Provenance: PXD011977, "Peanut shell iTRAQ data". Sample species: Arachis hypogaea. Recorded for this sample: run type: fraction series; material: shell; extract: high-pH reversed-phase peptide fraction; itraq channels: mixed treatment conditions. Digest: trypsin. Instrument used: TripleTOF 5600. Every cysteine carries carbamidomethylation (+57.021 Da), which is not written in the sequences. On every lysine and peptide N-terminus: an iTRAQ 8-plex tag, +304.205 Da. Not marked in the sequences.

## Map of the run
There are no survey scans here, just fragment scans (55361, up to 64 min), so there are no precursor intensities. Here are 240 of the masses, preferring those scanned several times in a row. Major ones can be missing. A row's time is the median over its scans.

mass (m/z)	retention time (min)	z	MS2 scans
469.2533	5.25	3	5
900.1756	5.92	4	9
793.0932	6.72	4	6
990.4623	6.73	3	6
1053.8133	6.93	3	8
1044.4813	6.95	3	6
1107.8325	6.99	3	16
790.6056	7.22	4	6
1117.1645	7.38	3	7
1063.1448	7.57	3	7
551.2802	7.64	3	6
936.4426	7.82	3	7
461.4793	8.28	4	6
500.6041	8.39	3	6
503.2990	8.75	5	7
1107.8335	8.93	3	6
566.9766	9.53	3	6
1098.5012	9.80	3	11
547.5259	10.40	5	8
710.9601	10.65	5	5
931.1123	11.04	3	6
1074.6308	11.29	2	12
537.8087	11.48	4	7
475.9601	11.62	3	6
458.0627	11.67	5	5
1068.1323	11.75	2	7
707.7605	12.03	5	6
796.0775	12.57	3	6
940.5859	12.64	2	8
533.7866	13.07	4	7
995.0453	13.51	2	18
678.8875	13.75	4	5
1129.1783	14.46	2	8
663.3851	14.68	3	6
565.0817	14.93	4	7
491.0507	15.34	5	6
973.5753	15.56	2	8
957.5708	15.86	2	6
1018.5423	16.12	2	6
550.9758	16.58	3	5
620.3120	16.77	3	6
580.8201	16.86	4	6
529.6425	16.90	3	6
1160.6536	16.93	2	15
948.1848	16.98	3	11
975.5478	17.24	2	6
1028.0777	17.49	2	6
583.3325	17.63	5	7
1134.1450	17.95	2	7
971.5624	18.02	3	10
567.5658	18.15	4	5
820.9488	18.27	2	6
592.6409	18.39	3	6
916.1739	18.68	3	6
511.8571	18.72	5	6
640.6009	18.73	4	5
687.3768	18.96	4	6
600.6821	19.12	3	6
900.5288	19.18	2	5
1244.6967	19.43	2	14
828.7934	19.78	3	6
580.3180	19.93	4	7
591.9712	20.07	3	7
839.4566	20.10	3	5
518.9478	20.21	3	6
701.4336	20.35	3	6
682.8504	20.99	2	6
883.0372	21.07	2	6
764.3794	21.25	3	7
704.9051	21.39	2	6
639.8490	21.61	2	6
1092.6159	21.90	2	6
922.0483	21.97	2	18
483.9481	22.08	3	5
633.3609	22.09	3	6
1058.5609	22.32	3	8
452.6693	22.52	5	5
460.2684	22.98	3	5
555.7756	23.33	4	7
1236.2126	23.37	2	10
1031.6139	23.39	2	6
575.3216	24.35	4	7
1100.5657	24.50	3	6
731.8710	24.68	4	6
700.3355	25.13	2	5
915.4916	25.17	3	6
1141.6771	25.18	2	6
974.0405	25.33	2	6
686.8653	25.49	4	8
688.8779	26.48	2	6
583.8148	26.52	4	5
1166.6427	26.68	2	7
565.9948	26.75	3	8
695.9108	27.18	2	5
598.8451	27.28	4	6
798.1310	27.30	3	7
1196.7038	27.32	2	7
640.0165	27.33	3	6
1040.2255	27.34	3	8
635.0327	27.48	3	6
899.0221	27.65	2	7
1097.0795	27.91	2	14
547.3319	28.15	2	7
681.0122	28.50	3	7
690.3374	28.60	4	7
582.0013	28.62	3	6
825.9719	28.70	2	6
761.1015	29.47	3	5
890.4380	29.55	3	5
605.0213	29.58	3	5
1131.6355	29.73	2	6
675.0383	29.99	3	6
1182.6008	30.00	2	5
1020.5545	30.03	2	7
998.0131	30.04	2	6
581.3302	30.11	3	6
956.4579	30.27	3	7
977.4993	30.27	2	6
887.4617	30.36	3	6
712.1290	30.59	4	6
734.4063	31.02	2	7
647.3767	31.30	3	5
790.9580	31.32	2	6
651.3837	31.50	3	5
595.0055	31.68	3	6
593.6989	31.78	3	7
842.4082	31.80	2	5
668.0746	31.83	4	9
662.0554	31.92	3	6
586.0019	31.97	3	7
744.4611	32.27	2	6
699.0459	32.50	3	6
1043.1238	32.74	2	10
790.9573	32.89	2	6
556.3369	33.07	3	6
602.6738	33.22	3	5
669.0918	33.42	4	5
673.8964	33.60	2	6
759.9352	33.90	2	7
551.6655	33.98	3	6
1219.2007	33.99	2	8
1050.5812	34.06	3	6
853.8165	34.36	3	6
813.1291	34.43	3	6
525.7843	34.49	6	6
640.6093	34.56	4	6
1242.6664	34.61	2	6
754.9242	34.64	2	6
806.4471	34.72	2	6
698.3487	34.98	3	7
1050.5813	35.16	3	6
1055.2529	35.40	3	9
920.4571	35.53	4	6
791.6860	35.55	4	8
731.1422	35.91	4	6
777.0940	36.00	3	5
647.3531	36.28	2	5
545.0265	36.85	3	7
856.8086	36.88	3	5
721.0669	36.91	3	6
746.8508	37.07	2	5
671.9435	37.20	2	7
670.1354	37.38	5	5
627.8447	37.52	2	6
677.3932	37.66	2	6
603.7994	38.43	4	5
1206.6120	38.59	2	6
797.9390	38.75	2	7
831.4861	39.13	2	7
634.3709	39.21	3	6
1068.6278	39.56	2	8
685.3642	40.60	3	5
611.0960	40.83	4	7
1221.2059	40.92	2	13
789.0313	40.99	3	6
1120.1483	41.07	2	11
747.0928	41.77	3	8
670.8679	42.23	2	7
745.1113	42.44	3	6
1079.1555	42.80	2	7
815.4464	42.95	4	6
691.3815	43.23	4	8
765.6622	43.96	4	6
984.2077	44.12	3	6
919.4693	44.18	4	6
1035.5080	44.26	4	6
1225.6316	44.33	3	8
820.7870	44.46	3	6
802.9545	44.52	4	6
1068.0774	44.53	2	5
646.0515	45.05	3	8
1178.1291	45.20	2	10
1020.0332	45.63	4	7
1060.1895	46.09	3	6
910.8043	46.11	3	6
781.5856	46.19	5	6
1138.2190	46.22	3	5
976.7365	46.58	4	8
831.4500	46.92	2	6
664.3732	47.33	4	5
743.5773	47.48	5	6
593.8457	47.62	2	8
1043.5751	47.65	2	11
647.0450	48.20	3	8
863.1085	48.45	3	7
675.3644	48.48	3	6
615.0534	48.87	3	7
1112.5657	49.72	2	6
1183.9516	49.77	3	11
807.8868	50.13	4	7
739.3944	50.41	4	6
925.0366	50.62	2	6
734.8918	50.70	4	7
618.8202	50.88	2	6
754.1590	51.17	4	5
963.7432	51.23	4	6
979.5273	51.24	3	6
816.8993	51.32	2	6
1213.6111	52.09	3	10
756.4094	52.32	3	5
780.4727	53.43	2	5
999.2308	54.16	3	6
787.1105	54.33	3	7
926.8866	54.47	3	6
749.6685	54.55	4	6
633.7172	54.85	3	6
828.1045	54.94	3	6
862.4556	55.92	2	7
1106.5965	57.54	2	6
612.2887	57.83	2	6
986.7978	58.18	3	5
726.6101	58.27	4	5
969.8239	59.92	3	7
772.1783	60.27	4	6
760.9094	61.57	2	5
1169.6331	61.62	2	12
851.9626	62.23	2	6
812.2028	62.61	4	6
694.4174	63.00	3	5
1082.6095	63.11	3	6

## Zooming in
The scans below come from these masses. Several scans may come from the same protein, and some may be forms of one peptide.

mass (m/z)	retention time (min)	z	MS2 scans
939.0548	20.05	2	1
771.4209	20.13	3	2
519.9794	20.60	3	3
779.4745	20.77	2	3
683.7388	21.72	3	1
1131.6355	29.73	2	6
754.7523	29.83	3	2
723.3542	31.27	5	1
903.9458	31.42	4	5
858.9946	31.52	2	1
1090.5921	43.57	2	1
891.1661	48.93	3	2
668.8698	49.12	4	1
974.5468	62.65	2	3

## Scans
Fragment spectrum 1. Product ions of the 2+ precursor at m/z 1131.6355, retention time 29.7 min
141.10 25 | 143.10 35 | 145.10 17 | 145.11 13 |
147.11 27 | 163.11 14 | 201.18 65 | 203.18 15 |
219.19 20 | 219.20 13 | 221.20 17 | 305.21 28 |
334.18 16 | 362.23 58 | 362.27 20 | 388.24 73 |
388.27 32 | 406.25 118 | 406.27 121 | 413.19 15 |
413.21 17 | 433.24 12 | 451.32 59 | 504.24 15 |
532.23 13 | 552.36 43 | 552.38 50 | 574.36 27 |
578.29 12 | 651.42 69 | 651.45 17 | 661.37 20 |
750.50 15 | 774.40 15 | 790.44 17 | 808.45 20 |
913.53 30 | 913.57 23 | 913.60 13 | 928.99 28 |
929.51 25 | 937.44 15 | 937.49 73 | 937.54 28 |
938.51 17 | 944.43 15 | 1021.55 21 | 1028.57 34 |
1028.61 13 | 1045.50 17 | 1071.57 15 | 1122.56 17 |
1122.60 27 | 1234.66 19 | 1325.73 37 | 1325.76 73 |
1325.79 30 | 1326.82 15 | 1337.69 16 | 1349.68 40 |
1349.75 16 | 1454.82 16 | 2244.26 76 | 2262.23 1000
Top candidate: TPASFEPSIDYVVTK
ID confidence: almost certain
Next best: none found
From: Carbamoyl phosphate synthase arginine-specific large chain, chloroplastic (Ahy_A08g039279, A0A445BW99)
Annotation: 406.27 is b1, 451.32 is y1, 552.36 is y2, 574.36 is b3, 651.42 is y3, 661.37 is b4, 750.50 is y4, 790.44 is b5-H2O, 808.45 is b5, 913.57 is y5, 928.99 is y14++, 937.49 is b6, 1028.61 is y6, 1234.66 is b9, 1325.76 is y9, 1349.68 is b10, 1454.82 is y10

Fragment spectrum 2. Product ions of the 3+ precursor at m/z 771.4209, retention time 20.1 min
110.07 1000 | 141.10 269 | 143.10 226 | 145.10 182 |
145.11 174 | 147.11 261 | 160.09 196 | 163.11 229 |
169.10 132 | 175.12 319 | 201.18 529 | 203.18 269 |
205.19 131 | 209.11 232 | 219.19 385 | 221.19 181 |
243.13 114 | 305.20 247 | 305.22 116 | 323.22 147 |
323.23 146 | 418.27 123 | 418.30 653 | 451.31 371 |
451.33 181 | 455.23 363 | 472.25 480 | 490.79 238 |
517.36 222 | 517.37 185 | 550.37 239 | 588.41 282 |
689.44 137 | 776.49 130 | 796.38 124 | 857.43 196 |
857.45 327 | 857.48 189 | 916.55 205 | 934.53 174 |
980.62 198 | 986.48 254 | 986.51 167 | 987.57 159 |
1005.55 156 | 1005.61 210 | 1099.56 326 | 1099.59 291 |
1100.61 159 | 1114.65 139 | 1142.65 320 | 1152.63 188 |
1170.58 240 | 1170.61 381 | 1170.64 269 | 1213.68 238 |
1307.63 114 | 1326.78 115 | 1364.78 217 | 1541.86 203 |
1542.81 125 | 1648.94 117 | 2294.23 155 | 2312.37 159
Top candidate: IVATSGTAHALESANIPAER
ID confidence: almost certain
Next best: none found
From: Carbamoyl phosphate synthase arginine-specific large chain, chloroplastic (Ahy_A08g039279, A0A445BW99)
Annotation: 110.07 is imm. H, 175.12 is y1, 418.30 is b1, 455.23 is y4-NH3, 472.25 is y4, 517.37 is b2, 588.41 is b3, 776.49 is b5, 857.45 is y8, 916.55 is b7-H2O, 987.57 is b8-H2O, 1099.59 is y10, 1142.65 is b9, 1170.61 is y11, 1213.68 is b10, 1326.78 is b11

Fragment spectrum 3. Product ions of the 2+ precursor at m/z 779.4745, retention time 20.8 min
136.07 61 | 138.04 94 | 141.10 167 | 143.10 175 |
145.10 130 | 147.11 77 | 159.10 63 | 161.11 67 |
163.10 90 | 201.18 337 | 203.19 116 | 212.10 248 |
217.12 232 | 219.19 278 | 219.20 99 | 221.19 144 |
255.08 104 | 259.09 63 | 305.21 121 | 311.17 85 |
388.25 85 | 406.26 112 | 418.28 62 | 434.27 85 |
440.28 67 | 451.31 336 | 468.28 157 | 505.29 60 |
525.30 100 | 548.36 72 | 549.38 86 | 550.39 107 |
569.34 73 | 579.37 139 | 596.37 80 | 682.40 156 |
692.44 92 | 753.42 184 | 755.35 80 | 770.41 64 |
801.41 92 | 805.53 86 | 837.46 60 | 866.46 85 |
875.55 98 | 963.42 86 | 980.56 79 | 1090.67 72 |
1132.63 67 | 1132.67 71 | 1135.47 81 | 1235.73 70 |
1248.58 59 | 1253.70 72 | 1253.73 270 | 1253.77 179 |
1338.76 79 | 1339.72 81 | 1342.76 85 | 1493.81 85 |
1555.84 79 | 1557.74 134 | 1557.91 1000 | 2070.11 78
Top candidate: YGVELIGAK
ID confidence: almost certain
Next best: none found
From: Carbamoyl phosphate synthase arginine-specific large chain, chloroplastic (Ahy_A08g039279, A0A445BW99)
Annotation: 136.07 is imm. Y, 440.28 is a1, 451.31 is y1, 468.28 is b1, 525.30 is b2, 579.37 is y3, 596.37 is a3, 692.44 is y4, 753.42 is b4, 805.53 is y5, 1090.67 is y8

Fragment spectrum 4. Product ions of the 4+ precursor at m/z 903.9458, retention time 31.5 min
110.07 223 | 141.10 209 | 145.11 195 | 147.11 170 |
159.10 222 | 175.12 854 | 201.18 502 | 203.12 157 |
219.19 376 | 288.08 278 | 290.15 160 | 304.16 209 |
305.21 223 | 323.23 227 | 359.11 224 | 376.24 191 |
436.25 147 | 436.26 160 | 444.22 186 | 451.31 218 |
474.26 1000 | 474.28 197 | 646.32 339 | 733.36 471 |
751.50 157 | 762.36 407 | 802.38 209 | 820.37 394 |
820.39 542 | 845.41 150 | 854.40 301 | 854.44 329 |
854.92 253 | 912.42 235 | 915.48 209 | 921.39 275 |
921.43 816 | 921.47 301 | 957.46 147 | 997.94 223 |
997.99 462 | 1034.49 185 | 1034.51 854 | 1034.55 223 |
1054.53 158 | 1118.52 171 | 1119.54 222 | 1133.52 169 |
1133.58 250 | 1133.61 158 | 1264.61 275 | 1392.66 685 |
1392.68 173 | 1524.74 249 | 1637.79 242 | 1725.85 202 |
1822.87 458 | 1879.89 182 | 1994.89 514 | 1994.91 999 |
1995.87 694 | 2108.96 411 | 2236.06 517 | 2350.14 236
Top candidate: MHEGRPHAGDMIAN(deam)GDIQLMVITSSGDALDR
ID confidence: more likely than not
Next best: none found
From: Carbamoyl phosphate synthase arginine-specific large chain, chloroplastic (Ahy_A08g039279, A0A445BW99), if the peptide is right
Annotation: 110.07 is imm. H, 175.12 is y1, 288.08 is N(deam)GD internal, 290.15 is y2, 305.21 is cleaved tag, 436.25 is b1, 474.26 is y4, 646.32 is y6, 733.36 is y7, 762.36 is b11++, 802.38 is y8-H2O, 820.37 is y8, 845.41 is b13-H2O++, 854.44 is b13++, 915.48 is b5, 921.43 is y9, 1034.51 is y10, 1118.52 is b18++, 1133.58 is y11, 1264.61 is y12, 1392.68 is b10, 1822.87 is b14, 1879.89 is b15, 1994.91 is b16, 2236.06 is b18

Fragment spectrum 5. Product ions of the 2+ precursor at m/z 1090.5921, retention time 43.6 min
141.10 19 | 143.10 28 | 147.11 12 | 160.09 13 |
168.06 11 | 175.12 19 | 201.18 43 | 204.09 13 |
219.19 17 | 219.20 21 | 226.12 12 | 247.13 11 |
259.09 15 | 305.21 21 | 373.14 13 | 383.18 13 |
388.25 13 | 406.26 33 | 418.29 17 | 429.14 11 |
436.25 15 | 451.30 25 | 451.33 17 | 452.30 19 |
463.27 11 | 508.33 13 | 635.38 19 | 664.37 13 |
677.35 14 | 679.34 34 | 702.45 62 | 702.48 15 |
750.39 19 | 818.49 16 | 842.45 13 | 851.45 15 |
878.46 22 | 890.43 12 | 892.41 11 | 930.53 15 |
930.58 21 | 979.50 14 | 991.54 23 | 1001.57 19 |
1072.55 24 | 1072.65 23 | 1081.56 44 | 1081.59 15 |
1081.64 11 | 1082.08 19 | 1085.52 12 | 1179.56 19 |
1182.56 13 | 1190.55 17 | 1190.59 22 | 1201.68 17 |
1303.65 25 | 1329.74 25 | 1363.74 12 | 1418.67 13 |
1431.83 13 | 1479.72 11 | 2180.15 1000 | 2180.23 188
Top candidate: TGSEATQEAALDTLSLLR
ID confidence: highly likely
Next best: none found
From: C2 domain-containing protein (Ahy_B10g102136, A0A444X1A4)
Annotation: 175.12 is y1, 305.21 is cleaved tag, 406.26 is b1, 679.34 is b4, 702.45 is y6, 750.39 is b5, 851.45 is b6, 979.50 is b7, 1072.65 is y10, 1081.59 is parent-H2O++, 1082.08 is parent-NH3++, 1179.56 is b9, 1201.68 is y11, 1329.74 is y12

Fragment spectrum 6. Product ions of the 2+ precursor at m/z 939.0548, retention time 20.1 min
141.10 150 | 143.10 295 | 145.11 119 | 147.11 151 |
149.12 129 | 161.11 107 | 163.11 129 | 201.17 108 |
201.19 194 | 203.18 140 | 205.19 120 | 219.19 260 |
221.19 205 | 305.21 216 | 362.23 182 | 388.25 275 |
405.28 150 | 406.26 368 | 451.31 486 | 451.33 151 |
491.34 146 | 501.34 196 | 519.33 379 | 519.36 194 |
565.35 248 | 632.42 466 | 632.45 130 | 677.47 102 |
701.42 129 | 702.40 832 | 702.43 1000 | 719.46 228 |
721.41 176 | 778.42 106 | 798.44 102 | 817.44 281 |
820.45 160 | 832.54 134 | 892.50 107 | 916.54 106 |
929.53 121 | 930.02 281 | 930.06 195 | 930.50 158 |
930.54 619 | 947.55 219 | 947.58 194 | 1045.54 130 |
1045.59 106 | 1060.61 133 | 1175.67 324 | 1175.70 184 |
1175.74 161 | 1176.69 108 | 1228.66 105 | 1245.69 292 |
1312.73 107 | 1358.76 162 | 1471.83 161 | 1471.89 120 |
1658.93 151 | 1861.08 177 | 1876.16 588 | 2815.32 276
Top candidate: TIISLDLN(deam)HNK
ID confidence: almost certain
Next best: none found
From: Leucine-rich repeat-containing N-terminal plant-type domain-containing protein (Ahy_A06g026677, A0A445CLA4)
Annotation: 305.21 is cleaved tag, 406.26 is b1, 451.31 is y1, 491.34 is a2, 501.34 is b2-H2O, 519.33 is b2, 565.35 is y2, 632.42 is b3, 702.43 is y3, 719.46 is b4, 817.44 is y4, 832.54 is b5, 930.06 is parent-H2O++, 930.54 is y5, 947.58 is b6, 1045.54 is y6, 1175.67 is b8, 1228.66 is y8-NH3, 1245.69 is y8, 1312.73 is b9, 1358.76 is y9, 1471.83 is y10

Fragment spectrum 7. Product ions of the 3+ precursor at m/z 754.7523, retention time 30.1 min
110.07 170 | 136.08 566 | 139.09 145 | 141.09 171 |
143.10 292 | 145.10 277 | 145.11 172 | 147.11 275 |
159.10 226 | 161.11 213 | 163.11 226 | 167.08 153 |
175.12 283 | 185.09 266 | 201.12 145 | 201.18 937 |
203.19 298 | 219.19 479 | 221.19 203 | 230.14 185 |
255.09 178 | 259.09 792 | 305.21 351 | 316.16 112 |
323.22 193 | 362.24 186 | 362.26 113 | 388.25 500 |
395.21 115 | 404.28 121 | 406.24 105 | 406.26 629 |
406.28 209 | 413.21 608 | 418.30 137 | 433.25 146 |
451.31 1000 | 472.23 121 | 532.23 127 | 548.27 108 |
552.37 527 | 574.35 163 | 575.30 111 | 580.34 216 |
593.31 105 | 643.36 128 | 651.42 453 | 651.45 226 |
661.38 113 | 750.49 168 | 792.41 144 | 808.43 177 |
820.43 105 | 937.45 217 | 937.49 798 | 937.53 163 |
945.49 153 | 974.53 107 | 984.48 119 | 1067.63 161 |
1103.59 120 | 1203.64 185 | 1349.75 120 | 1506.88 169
The same neutral mass as scan 1, in a different charge state and at about the same time. The peaks in common include that scan's b1, b3, b4, b6, y1, y2, y3 and y4.
Top candidate: TPASFEPSIDYVVTK
ID confidence: almost certain
Next best: none found
From: Carbamoyl phosphate synthase arginine-specific large chain, chloroplastic (Ahy_A08g039279, A0A445BW99)
Annotation: 136.08 is imm. Y, 305.21 is cleaved tag, 406.26 is b1, 451.31 is y1, 552.37 is y2, 574.35 is b3, 643.36 is b4-H2O, 651.42 is y3, 661.38 is b4, 750.49 is y4, 937.49 is b6

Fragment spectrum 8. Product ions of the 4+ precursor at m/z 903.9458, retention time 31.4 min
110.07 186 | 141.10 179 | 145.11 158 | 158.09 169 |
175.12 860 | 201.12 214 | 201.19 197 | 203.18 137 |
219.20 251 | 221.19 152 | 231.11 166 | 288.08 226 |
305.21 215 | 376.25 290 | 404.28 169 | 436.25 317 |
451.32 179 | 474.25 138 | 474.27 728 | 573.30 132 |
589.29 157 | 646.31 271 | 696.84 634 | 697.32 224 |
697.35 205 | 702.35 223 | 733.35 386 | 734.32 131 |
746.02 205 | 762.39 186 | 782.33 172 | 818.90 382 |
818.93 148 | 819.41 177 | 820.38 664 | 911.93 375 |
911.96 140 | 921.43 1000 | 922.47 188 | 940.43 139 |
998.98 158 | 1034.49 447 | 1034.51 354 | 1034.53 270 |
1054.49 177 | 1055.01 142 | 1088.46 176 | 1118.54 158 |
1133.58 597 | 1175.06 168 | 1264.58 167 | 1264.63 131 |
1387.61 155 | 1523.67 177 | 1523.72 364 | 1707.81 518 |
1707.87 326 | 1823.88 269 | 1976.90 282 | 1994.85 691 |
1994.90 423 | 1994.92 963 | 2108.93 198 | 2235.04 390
Top candidate: MHEGRPHAGDMIAN(deam)GDIQLMVITSSGDALDR
ID confidence: highly likely
Next best: none found
From: Carbamoyl phosphate synthase arginine-specific large chain, chloroplastic (Ahy_A08g039279, A0A445BW99)
Annotation: 158.09 is y1-NH3, 175.12 is y1, 288.08 is N(deam)GD internal, 436.25 is b1, 474.27 is y4, 589.29 is y5, 646.31 is y6, 696.84 is b10++, 702.35 is b3, 733.35 is y7, 746.02 is b18+++, 818.90 is b12++, 820.38 is y8, 911.93 is b14++, 921.43 is y9, 940.43 is b15++, 1034.51 is y10, 1054.49 is b17++, 1118.54 is b18++, 1133.58 is y11, 1175.06 is b19++, 1264.63 is y12, 1523.72 is b11, 1707.87 is b13, 1976.90 is b16-H2O, 1994.92 is b16

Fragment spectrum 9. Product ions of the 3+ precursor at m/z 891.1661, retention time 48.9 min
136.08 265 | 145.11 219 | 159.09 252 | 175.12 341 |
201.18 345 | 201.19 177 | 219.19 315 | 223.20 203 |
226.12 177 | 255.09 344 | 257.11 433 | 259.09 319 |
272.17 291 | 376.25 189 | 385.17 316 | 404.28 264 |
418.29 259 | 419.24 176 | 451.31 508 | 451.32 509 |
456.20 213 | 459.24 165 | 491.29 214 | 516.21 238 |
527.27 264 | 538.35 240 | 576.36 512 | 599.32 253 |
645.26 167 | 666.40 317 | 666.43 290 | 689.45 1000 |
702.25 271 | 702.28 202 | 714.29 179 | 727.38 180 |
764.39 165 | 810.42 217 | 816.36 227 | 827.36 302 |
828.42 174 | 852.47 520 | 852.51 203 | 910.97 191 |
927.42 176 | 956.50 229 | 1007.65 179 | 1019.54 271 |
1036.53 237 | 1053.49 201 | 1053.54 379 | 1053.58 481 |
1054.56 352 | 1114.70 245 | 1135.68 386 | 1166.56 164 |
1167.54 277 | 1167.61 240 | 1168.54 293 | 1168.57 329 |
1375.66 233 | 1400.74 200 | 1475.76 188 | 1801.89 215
Top candidate: SAILPLSQYLLDPQTQAQQPR
ID confidence: almost certain
Next best: none found
From: C2 domain-containing protein (Ahy_B10g102136, A0A444X1A4)
Annotation: 136.08 is imm. Y, 175.12 is y1, 272.17 is y2, 527.27 is y9++, 576.36 is b3, 599.32 is y5, 689.45 is b4, 727.38 is y6, 810.42 is y7-H2O, 828.42 is y7, 956.50 is y8, 1036.53 is y9-NH3, 1053.54 is y9, 1114.70 is b8, 1168.57 is y10

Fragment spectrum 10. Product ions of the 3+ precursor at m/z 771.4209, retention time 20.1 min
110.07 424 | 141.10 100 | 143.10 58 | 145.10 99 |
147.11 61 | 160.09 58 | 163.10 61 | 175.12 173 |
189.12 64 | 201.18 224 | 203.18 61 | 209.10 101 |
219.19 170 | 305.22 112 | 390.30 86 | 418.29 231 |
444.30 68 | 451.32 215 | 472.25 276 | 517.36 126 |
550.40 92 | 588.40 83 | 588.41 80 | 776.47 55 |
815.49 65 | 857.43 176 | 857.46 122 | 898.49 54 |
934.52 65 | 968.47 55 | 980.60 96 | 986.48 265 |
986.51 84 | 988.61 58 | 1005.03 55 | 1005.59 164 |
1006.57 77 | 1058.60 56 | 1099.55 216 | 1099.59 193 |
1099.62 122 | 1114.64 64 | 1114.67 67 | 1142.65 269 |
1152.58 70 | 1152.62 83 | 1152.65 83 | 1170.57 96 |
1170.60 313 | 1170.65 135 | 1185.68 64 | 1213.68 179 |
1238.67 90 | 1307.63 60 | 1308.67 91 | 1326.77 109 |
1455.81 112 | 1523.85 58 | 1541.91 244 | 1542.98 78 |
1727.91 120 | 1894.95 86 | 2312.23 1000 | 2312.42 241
The same precursor as scan 2 and at about the same time. The peaks in common include that scan's b9, b10, b11, y1, y4, y8, y10 and y11.
Top candidate: IVATSGTAHALESANIPAER
ID confidence: almost certain
Next best: none found
From: Carbamoyl phosphate synthase arginine-specific large chain, chloroplastic (Ahy_A08g039279, A0A445BW99)
Annotation: 110.07 is imm. H, 175.12 is y1, 209.10 is AH internal, 390.30 is a1, 418.29 is b1, 472.25 is y4, 517.36 is b2, 588.40 is b3, 776.47 is b5, 815.49 is b6-H2O, 857.43 is y8, 968.47 is y9-H2O, 986.48 is y9, 1005.59 is b8, 1099.59 is y10, 1142.65 is b9, 1152.58 is y11-H2O, 1170.60 is y11, 1185.68 is a10, 1213.68 is b10, 1326.77 is b11, 1455.81 is b12, 1727.91 is b15, 1894.95 is y19, 2312.23 is parent

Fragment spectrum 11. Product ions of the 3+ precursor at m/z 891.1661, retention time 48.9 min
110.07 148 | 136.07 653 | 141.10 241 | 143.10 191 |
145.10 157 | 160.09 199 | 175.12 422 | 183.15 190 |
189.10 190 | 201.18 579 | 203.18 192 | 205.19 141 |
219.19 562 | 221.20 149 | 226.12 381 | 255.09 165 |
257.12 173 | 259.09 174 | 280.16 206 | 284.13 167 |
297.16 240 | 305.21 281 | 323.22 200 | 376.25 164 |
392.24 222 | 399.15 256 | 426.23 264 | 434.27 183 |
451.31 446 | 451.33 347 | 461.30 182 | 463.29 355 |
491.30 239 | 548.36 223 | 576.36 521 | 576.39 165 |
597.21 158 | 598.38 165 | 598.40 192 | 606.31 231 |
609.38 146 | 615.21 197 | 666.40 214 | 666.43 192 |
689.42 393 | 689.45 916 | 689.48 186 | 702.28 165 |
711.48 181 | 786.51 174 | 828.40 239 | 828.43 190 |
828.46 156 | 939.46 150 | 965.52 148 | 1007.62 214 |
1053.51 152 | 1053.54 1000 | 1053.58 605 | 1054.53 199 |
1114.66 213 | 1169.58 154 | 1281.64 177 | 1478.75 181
Same precursor as scan 9 and at about the same time. The peaks in common include that scan's b3, b4, y1, y7 and y9.
Top candidate: SAILPLSQYLLDPQTQAQQPR
ID confidence: almost certain
Next best: none found
From: C2 domain-containing protein (Ahy_B10g102136, A0A444X1A4)
Annotation: 136.07 is imm. Y, 175.12 is y1, 392.24 is b1, 463.29 is b2, 548.36 is a3, 576.36 is b3, 689.45 is b4, 786.51 is b5, 828.43 is y7, 939.46 is y8-NH3, 1053.54 is y9, 1114.66 is b8, 1281.64 is y11

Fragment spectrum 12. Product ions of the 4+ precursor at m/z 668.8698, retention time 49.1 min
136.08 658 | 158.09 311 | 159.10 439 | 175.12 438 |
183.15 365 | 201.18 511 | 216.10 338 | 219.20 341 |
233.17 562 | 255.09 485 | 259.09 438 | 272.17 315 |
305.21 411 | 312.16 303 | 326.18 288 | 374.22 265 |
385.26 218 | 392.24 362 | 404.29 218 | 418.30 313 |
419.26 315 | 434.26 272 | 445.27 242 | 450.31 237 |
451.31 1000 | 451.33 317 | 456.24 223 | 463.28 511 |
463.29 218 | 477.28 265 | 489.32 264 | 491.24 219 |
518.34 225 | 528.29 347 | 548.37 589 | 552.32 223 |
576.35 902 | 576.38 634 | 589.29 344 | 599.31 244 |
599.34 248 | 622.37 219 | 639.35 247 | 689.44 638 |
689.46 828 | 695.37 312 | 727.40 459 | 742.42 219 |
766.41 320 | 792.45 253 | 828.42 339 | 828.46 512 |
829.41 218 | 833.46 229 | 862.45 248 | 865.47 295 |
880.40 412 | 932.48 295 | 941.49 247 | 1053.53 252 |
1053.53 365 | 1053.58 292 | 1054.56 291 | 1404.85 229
Top candidate: SAILPLSQYLLDPQTQAQQPR picked at isotope +1
ID confidence: more likely than not
Next best: SAILPLSQ(deam)YLLDPQTQAQQPR (less likely)
The extra dalton could be deamidation or an isotope peak.
From: C2 domain-containing protein (Ahy_B10g102136, A0A444X1A4)
Annotation for the leading candidate: 136.08 is imm. Y, 158.09 is y1-NH3, 175.12 is y1, 272.17 is y2, 305.21 is cleaved tag, 392.24 is b1, 445.27 is b2-H2O, 463.28 is b2, 528.29 is y4, 548.37 is a3, 576.35 is b3, 589.29 is PLSQY internal, 599.31 is y5, 689.46 is b4, 828.42 is y7, 1053.53 is y9

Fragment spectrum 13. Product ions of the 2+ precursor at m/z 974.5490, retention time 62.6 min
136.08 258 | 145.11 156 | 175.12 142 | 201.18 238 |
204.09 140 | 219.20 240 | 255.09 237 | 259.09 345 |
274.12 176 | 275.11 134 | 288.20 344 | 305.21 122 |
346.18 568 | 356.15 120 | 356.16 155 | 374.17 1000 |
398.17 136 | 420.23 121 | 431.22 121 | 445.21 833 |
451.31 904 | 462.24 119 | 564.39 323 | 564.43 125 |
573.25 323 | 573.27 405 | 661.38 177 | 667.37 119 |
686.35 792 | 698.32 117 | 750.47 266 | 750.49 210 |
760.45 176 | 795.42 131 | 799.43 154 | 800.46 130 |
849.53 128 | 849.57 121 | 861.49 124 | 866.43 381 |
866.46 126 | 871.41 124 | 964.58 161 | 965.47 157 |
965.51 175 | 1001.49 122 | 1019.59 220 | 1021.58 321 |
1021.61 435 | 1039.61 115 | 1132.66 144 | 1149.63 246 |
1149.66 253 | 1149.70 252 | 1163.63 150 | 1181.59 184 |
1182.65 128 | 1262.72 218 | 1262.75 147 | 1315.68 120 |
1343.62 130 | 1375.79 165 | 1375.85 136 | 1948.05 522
Top candidate: unknown

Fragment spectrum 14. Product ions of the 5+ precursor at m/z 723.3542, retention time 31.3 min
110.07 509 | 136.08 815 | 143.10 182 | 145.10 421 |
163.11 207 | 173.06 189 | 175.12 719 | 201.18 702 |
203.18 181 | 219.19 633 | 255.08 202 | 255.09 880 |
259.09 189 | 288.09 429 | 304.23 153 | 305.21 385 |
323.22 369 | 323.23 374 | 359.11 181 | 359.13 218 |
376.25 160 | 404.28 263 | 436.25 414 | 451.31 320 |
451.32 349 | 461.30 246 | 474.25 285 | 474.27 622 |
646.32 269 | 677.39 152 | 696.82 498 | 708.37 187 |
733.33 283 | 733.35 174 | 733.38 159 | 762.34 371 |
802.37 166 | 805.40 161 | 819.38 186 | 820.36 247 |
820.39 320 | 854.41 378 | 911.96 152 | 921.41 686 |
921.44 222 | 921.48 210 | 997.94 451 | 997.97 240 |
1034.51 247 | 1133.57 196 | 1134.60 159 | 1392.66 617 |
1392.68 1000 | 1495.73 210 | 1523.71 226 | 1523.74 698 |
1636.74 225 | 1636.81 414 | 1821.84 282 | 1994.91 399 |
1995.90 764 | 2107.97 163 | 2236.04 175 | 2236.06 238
Same neutral mass as scan 8, in a different charge state and at about the same time. Shared peaks include scan 8's y1, y4, y6, y7, y8, y9, y10 and y11.
Top candidate: MHEGRPHAGDMIAN(deam)GDIQLMVITSSGDALDR
ID confidence: highly likely
Next best: none found
From: Carbamoyl phosphate synthase arginine-specific large chain, chloroplastic (Ahy_A08g039279, A0A445BW99)
Annotation: 110.07 is imm. H, 175.12 is y1, 305.21 is cleaved tag, 436.25 is b1, 474.27 is y4, 646.32 is y6, 733.35 is y7, 802.37 is y8-H2O, 820.39 is y8, 854.41 is b13++, 921.41 is y9, 997.97 is b16++, 1034.51 is y10, 1133.57 is y11, 1392.68 is b10, 1523.71 is b11, 1636.81 is b12, 1994.91 is b16, 1995.90 is b16 iso1, 2107.97 is b17, 2236.06 is b18

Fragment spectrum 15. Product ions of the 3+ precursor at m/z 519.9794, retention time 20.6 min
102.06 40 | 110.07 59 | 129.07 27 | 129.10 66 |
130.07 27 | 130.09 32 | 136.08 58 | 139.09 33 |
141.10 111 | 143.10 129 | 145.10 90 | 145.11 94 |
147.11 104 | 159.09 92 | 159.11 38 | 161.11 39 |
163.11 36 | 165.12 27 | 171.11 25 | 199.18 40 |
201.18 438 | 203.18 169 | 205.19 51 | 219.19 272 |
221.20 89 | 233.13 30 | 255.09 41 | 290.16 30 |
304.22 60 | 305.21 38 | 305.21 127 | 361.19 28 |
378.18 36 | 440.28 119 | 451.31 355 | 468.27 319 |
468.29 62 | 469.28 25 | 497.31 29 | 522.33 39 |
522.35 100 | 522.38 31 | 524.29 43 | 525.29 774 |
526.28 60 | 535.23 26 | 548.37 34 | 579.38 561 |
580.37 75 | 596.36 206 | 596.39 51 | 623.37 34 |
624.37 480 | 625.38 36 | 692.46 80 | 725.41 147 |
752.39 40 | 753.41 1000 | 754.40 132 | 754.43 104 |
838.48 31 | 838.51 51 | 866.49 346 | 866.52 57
Same neutral mass as scan 3, in a different charge state and at about the same time. Shared peaks include scan 3's b1, b2, b4, y1 and y3.
Top candidate: YGVELIGAK
ID confidence: almost certain
Next best: none found
From: Carbamoyl phosphate synthase arginine-specific large chain, chloroplastic (Ahy_A08g039279, A0A445BW99)
Annotation: 129.07 is GA internal, 136.08 is imm. Y, 171.11 is IG internal, 305.21 is cleaved tag, 440.28 is a1, 451.31 is y1, 468.27 is b1, 497.31 is a2, 522.35 is y2, 525.29 is b2, 579.38 is y3, 596.36 is a3, 624.37 is b3, 692.46 is y4, 725.41 is a4, 753.41 is b4, 866.49 is b5

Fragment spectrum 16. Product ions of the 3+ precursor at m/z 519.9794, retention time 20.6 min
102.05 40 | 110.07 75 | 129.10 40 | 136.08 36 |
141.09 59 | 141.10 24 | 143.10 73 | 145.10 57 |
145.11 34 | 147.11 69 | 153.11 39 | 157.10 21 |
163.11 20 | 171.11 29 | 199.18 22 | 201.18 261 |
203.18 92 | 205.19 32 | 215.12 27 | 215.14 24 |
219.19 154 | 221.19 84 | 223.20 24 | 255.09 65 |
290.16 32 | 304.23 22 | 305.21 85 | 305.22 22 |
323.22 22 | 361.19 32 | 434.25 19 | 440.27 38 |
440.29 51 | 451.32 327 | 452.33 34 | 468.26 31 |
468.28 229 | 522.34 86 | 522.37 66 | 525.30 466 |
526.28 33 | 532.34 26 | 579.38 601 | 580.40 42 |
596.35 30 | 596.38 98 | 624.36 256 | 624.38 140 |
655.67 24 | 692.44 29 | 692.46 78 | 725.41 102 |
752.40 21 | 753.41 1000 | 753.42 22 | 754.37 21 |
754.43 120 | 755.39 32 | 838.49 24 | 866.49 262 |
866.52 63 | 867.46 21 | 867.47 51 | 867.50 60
Same precursor as scan 15 and at about the same time. Recurring here: scan 15's b1, b2, b3, b4, b5, y1, y3 and y4.
Top candidate: YGVELIGAK
ID confidence: almost certain
Next best: none found
From: Carbamoyl phosphate synthase arginine-specific large chain, chloroplastic (Ahy_A08g039279, A0A445BW99)
Annotation: 102.05 is imm. E, 129.10 is GV-CO internal, 136.08 is imm. Y, 157.10 is GV internal, 171.11 is IG internal, 440.29 is a1, 451.32 is y1, 468.28 is b1, 525.30 is b2, 579.38 is y3, 596.38 is a3, 624.36 is b3, 692.46 is y4, 725.41 is a4, 753.41 is b4, 838.49 is a5, 866.49 is b5

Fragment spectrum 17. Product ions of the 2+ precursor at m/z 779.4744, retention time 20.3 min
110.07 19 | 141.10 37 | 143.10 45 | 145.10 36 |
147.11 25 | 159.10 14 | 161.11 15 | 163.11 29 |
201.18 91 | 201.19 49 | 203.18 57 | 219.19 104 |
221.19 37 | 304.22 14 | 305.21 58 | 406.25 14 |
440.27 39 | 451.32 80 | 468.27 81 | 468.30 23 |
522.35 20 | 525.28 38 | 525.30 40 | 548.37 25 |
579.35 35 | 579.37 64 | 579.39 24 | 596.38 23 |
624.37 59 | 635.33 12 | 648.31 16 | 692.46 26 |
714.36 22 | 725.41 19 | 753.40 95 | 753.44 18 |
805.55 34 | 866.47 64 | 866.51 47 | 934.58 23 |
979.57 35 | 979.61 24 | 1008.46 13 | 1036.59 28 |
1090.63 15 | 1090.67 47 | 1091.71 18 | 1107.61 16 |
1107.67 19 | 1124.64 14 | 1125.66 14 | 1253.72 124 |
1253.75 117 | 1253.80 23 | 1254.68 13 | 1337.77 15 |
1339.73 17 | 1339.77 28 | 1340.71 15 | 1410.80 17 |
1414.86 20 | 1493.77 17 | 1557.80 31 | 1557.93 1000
The same precursor as scan 3 and at about the same time. The peaks in common include scan 3's b1, b2, y1, y3, y5 and y8.
Top candidate: YGVELIGAK
ID confidence: almost certain
Next best: none found
From: Carbamoyl phosphate synthase arginine-specific large chain, chloroplastic (Ahy_A08g039279, A0A445BW99)
Annotation: 305.21 is cleaved tag, 440.27 is a1, 451.32 is y1, 468.27 is b1, 522.35 is y2, 525.30 is b2, 579.37 is y3, 596.38 is a3, 624.37 is b3, 692.46 is y4, 725.41 is a4, 753.40 is b4, 805.55 is y5, 866.51 is b5, 934.58 is y6, 979.57 is b6, 1036.59 is b7, 1090.67 is y8, 1107.61 is b8, 1557.93 is parent

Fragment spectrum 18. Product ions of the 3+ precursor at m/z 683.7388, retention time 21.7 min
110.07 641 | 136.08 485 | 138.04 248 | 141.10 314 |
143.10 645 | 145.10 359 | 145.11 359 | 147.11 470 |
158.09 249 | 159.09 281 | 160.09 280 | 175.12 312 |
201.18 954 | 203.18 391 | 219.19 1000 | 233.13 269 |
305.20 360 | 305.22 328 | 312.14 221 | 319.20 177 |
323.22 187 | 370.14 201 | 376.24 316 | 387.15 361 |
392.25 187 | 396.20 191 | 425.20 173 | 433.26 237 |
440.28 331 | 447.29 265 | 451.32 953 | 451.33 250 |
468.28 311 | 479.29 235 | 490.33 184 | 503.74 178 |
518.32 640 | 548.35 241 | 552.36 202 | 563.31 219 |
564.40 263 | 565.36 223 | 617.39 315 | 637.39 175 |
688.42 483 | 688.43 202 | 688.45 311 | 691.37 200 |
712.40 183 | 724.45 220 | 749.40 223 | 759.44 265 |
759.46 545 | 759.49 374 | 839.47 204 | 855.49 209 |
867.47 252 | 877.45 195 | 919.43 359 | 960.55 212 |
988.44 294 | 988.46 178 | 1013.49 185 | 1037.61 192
Top candidate: AAAVAAPVLAADTATK
ID confidence: almost certain
Next best: none found
From: a variant or close relative of Carbamoyl phosphate synthase arginine-specific large chain, chloroplastic (Ahy_A08g039279, A0A445BW99)
Annotation: 376.24 is b1, 447.29 is b2, 451.32 is y1, 490.33 is a3, 518.32 is b3, 552.36 is y2, 617.39 is b4, 688.43 is b5, 724.45 is y4, 759.46 is b6, 839.47 is y5

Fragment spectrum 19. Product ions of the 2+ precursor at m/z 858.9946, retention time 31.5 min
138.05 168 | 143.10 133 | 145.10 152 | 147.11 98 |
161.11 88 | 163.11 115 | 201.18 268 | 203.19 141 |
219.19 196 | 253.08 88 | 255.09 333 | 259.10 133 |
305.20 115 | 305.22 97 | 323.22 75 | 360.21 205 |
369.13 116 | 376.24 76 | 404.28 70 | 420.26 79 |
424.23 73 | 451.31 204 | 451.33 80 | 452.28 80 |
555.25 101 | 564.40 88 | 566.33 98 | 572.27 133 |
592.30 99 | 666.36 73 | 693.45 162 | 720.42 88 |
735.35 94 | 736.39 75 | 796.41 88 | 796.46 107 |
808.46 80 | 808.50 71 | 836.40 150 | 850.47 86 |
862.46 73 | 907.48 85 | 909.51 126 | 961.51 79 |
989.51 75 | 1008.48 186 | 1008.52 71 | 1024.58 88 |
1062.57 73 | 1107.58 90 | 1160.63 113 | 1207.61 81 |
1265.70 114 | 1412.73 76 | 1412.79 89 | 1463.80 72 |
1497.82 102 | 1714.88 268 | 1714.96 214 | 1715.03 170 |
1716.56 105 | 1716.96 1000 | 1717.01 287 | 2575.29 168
Top candidate: FNVMLN(deam)ELK
ID confidence: about even
Next best: none found
From: Carbamoyl phosphate synthase arginine-specific large chain, chloroplastic (Ahy_A08g039279, A0A445BW99), if the peptide is right
Annotation: 452.28 is b1, 564.40 is y2, 566.33 is b2, 693.45 is y3, 808.46 is y4, 850.47 is parent-NH3++, 909.51 is b5, 1265.70 is y8

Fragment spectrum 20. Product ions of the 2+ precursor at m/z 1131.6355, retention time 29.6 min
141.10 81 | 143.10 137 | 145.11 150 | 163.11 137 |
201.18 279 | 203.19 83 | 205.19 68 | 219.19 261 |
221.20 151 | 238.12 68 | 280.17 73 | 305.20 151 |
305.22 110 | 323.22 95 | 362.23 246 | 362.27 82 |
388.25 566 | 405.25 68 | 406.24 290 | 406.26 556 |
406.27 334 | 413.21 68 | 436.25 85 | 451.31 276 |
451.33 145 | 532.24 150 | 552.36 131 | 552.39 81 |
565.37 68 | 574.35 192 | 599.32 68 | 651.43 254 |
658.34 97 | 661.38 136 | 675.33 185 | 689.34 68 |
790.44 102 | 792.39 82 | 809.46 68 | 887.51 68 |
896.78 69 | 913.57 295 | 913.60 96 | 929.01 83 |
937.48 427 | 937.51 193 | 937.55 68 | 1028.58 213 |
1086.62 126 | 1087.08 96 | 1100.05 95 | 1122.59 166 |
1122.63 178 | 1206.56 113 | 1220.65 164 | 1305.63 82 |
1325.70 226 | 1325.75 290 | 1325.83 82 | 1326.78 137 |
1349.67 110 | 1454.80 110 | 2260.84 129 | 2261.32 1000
Same precursor as scan 1 and at about the same time. Shared peaks include that scan's b10, y1, y2, y3, y5, y9, y10 and y14++.
Top candidate: TPASFEPSIDYVVTK
ID confidence: almost certain
Next best: none found
From: Carbamoyl phosphate synthase arginine-specific large chain, chloroplastic (Ahy_A08g039279, A0A445BW99)
Annotation: 406.26 is b1, 451.31 is y1, 532.24 is PASFE internal, 552.36 is y2, 574.35 is b3, 651.43 is y3, 661.38 is b4, 790.44 is b5-H2O, 913.57 is y5, 929.01 is y14++, 937.51 is b6, 1028.58 is y6, 1122.63 is parent-H2O++, 1325.75 is y9, 1349.67 is b10, 1454.80 is y10

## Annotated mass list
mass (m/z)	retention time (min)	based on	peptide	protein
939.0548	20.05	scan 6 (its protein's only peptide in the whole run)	TIISLDLN(deam)HNK	Leucine-rich repeat-containing N-terminal plant-type domain-containing protein (A0A445CLA4) (rests on one peptide)
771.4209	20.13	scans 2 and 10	IVATSGTAHALESANIPAER	Carbamoyl phosphate synthase arginine-specific large chain, chloroplastic (A0A445BW99)
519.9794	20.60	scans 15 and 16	YGVELIGAK	Carbamoyl phosphate synthase arginine-specific large chain, chloroplastic (A0A445BW99)
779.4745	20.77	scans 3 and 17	YGVELIGAK	Carbamoyl phosphate synthase arginine-specific large chain, chloroplastic (A0A445BW99)
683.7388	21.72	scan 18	AAAVAAPVLAADTATK	a variant or close relative of Carbamoyl phosphate synthase arginine-specific large chain, chloroplastic (A0A445BW99)
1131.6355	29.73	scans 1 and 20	TPASFEPSIDYVVTK	Carbamoyl phosphate synthase arginine-specific large chain, chloroplastic (A0A445BW99)
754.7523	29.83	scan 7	TPASFEPSIDYVVTK	Carbamoyl phosphate synthase arginine-specific large chain, chloroplastic (A0A445BW99)
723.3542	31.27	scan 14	MHEGRPHAGDMIAN(deam)GDIQLMVITSSGDALDR	Carbamoyl phosphate synthase arginine-specific large chain, chloroplastic (A0A445BW99)
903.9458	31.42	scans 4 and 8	MHEGRPHAGDMIAN(deam)GDIQLMVITSSGDALDR	Carbamoyl phosphate synthase arginine-specific large chain, chloroplastic (A0A445BW99)
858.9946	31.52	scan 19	FNVMLN(deam)ELK (uncertain)	Carbamoyl phosphate synthase arginine-specific large chain, chloroplastic (A0A445BW99), if the peptide is right
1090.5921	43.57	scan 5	TGSEATQEAALDTLSLLR	C2 domain-containing protein (A0A444X1A4)
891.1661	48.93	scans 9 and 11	SAILPLSQYLLDPQTQAQQPR	C2 domain-containing protein (A0A444X1A4)
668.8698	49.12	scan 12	SAILPLSQYLLDPQTQAQQPR picked at isotope +1 (uncertain)	C2 domain-containing protein (A0A444X1A4)
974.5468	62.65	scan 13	no label	-

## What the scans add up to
- Scans 1, 2, 3, 7, 8, 10, 14, 15, 16, 17, 18 and 20: 5 peptides of Carbamoyl phosphate synthase arginine-specific large chain, chloroplastic (Ahy_A08g039279, A0A445BW99) or of its close relatives. Scans 4 and 19 may belong here too.
- Scans 5, 9, 11 and 12: 2 peptides of C2 domain-containing protein (Ahy_B10g102136, A0A444X1A4). These scans cover residues 1782-1802 and 1965-1982 of its 2152 residues.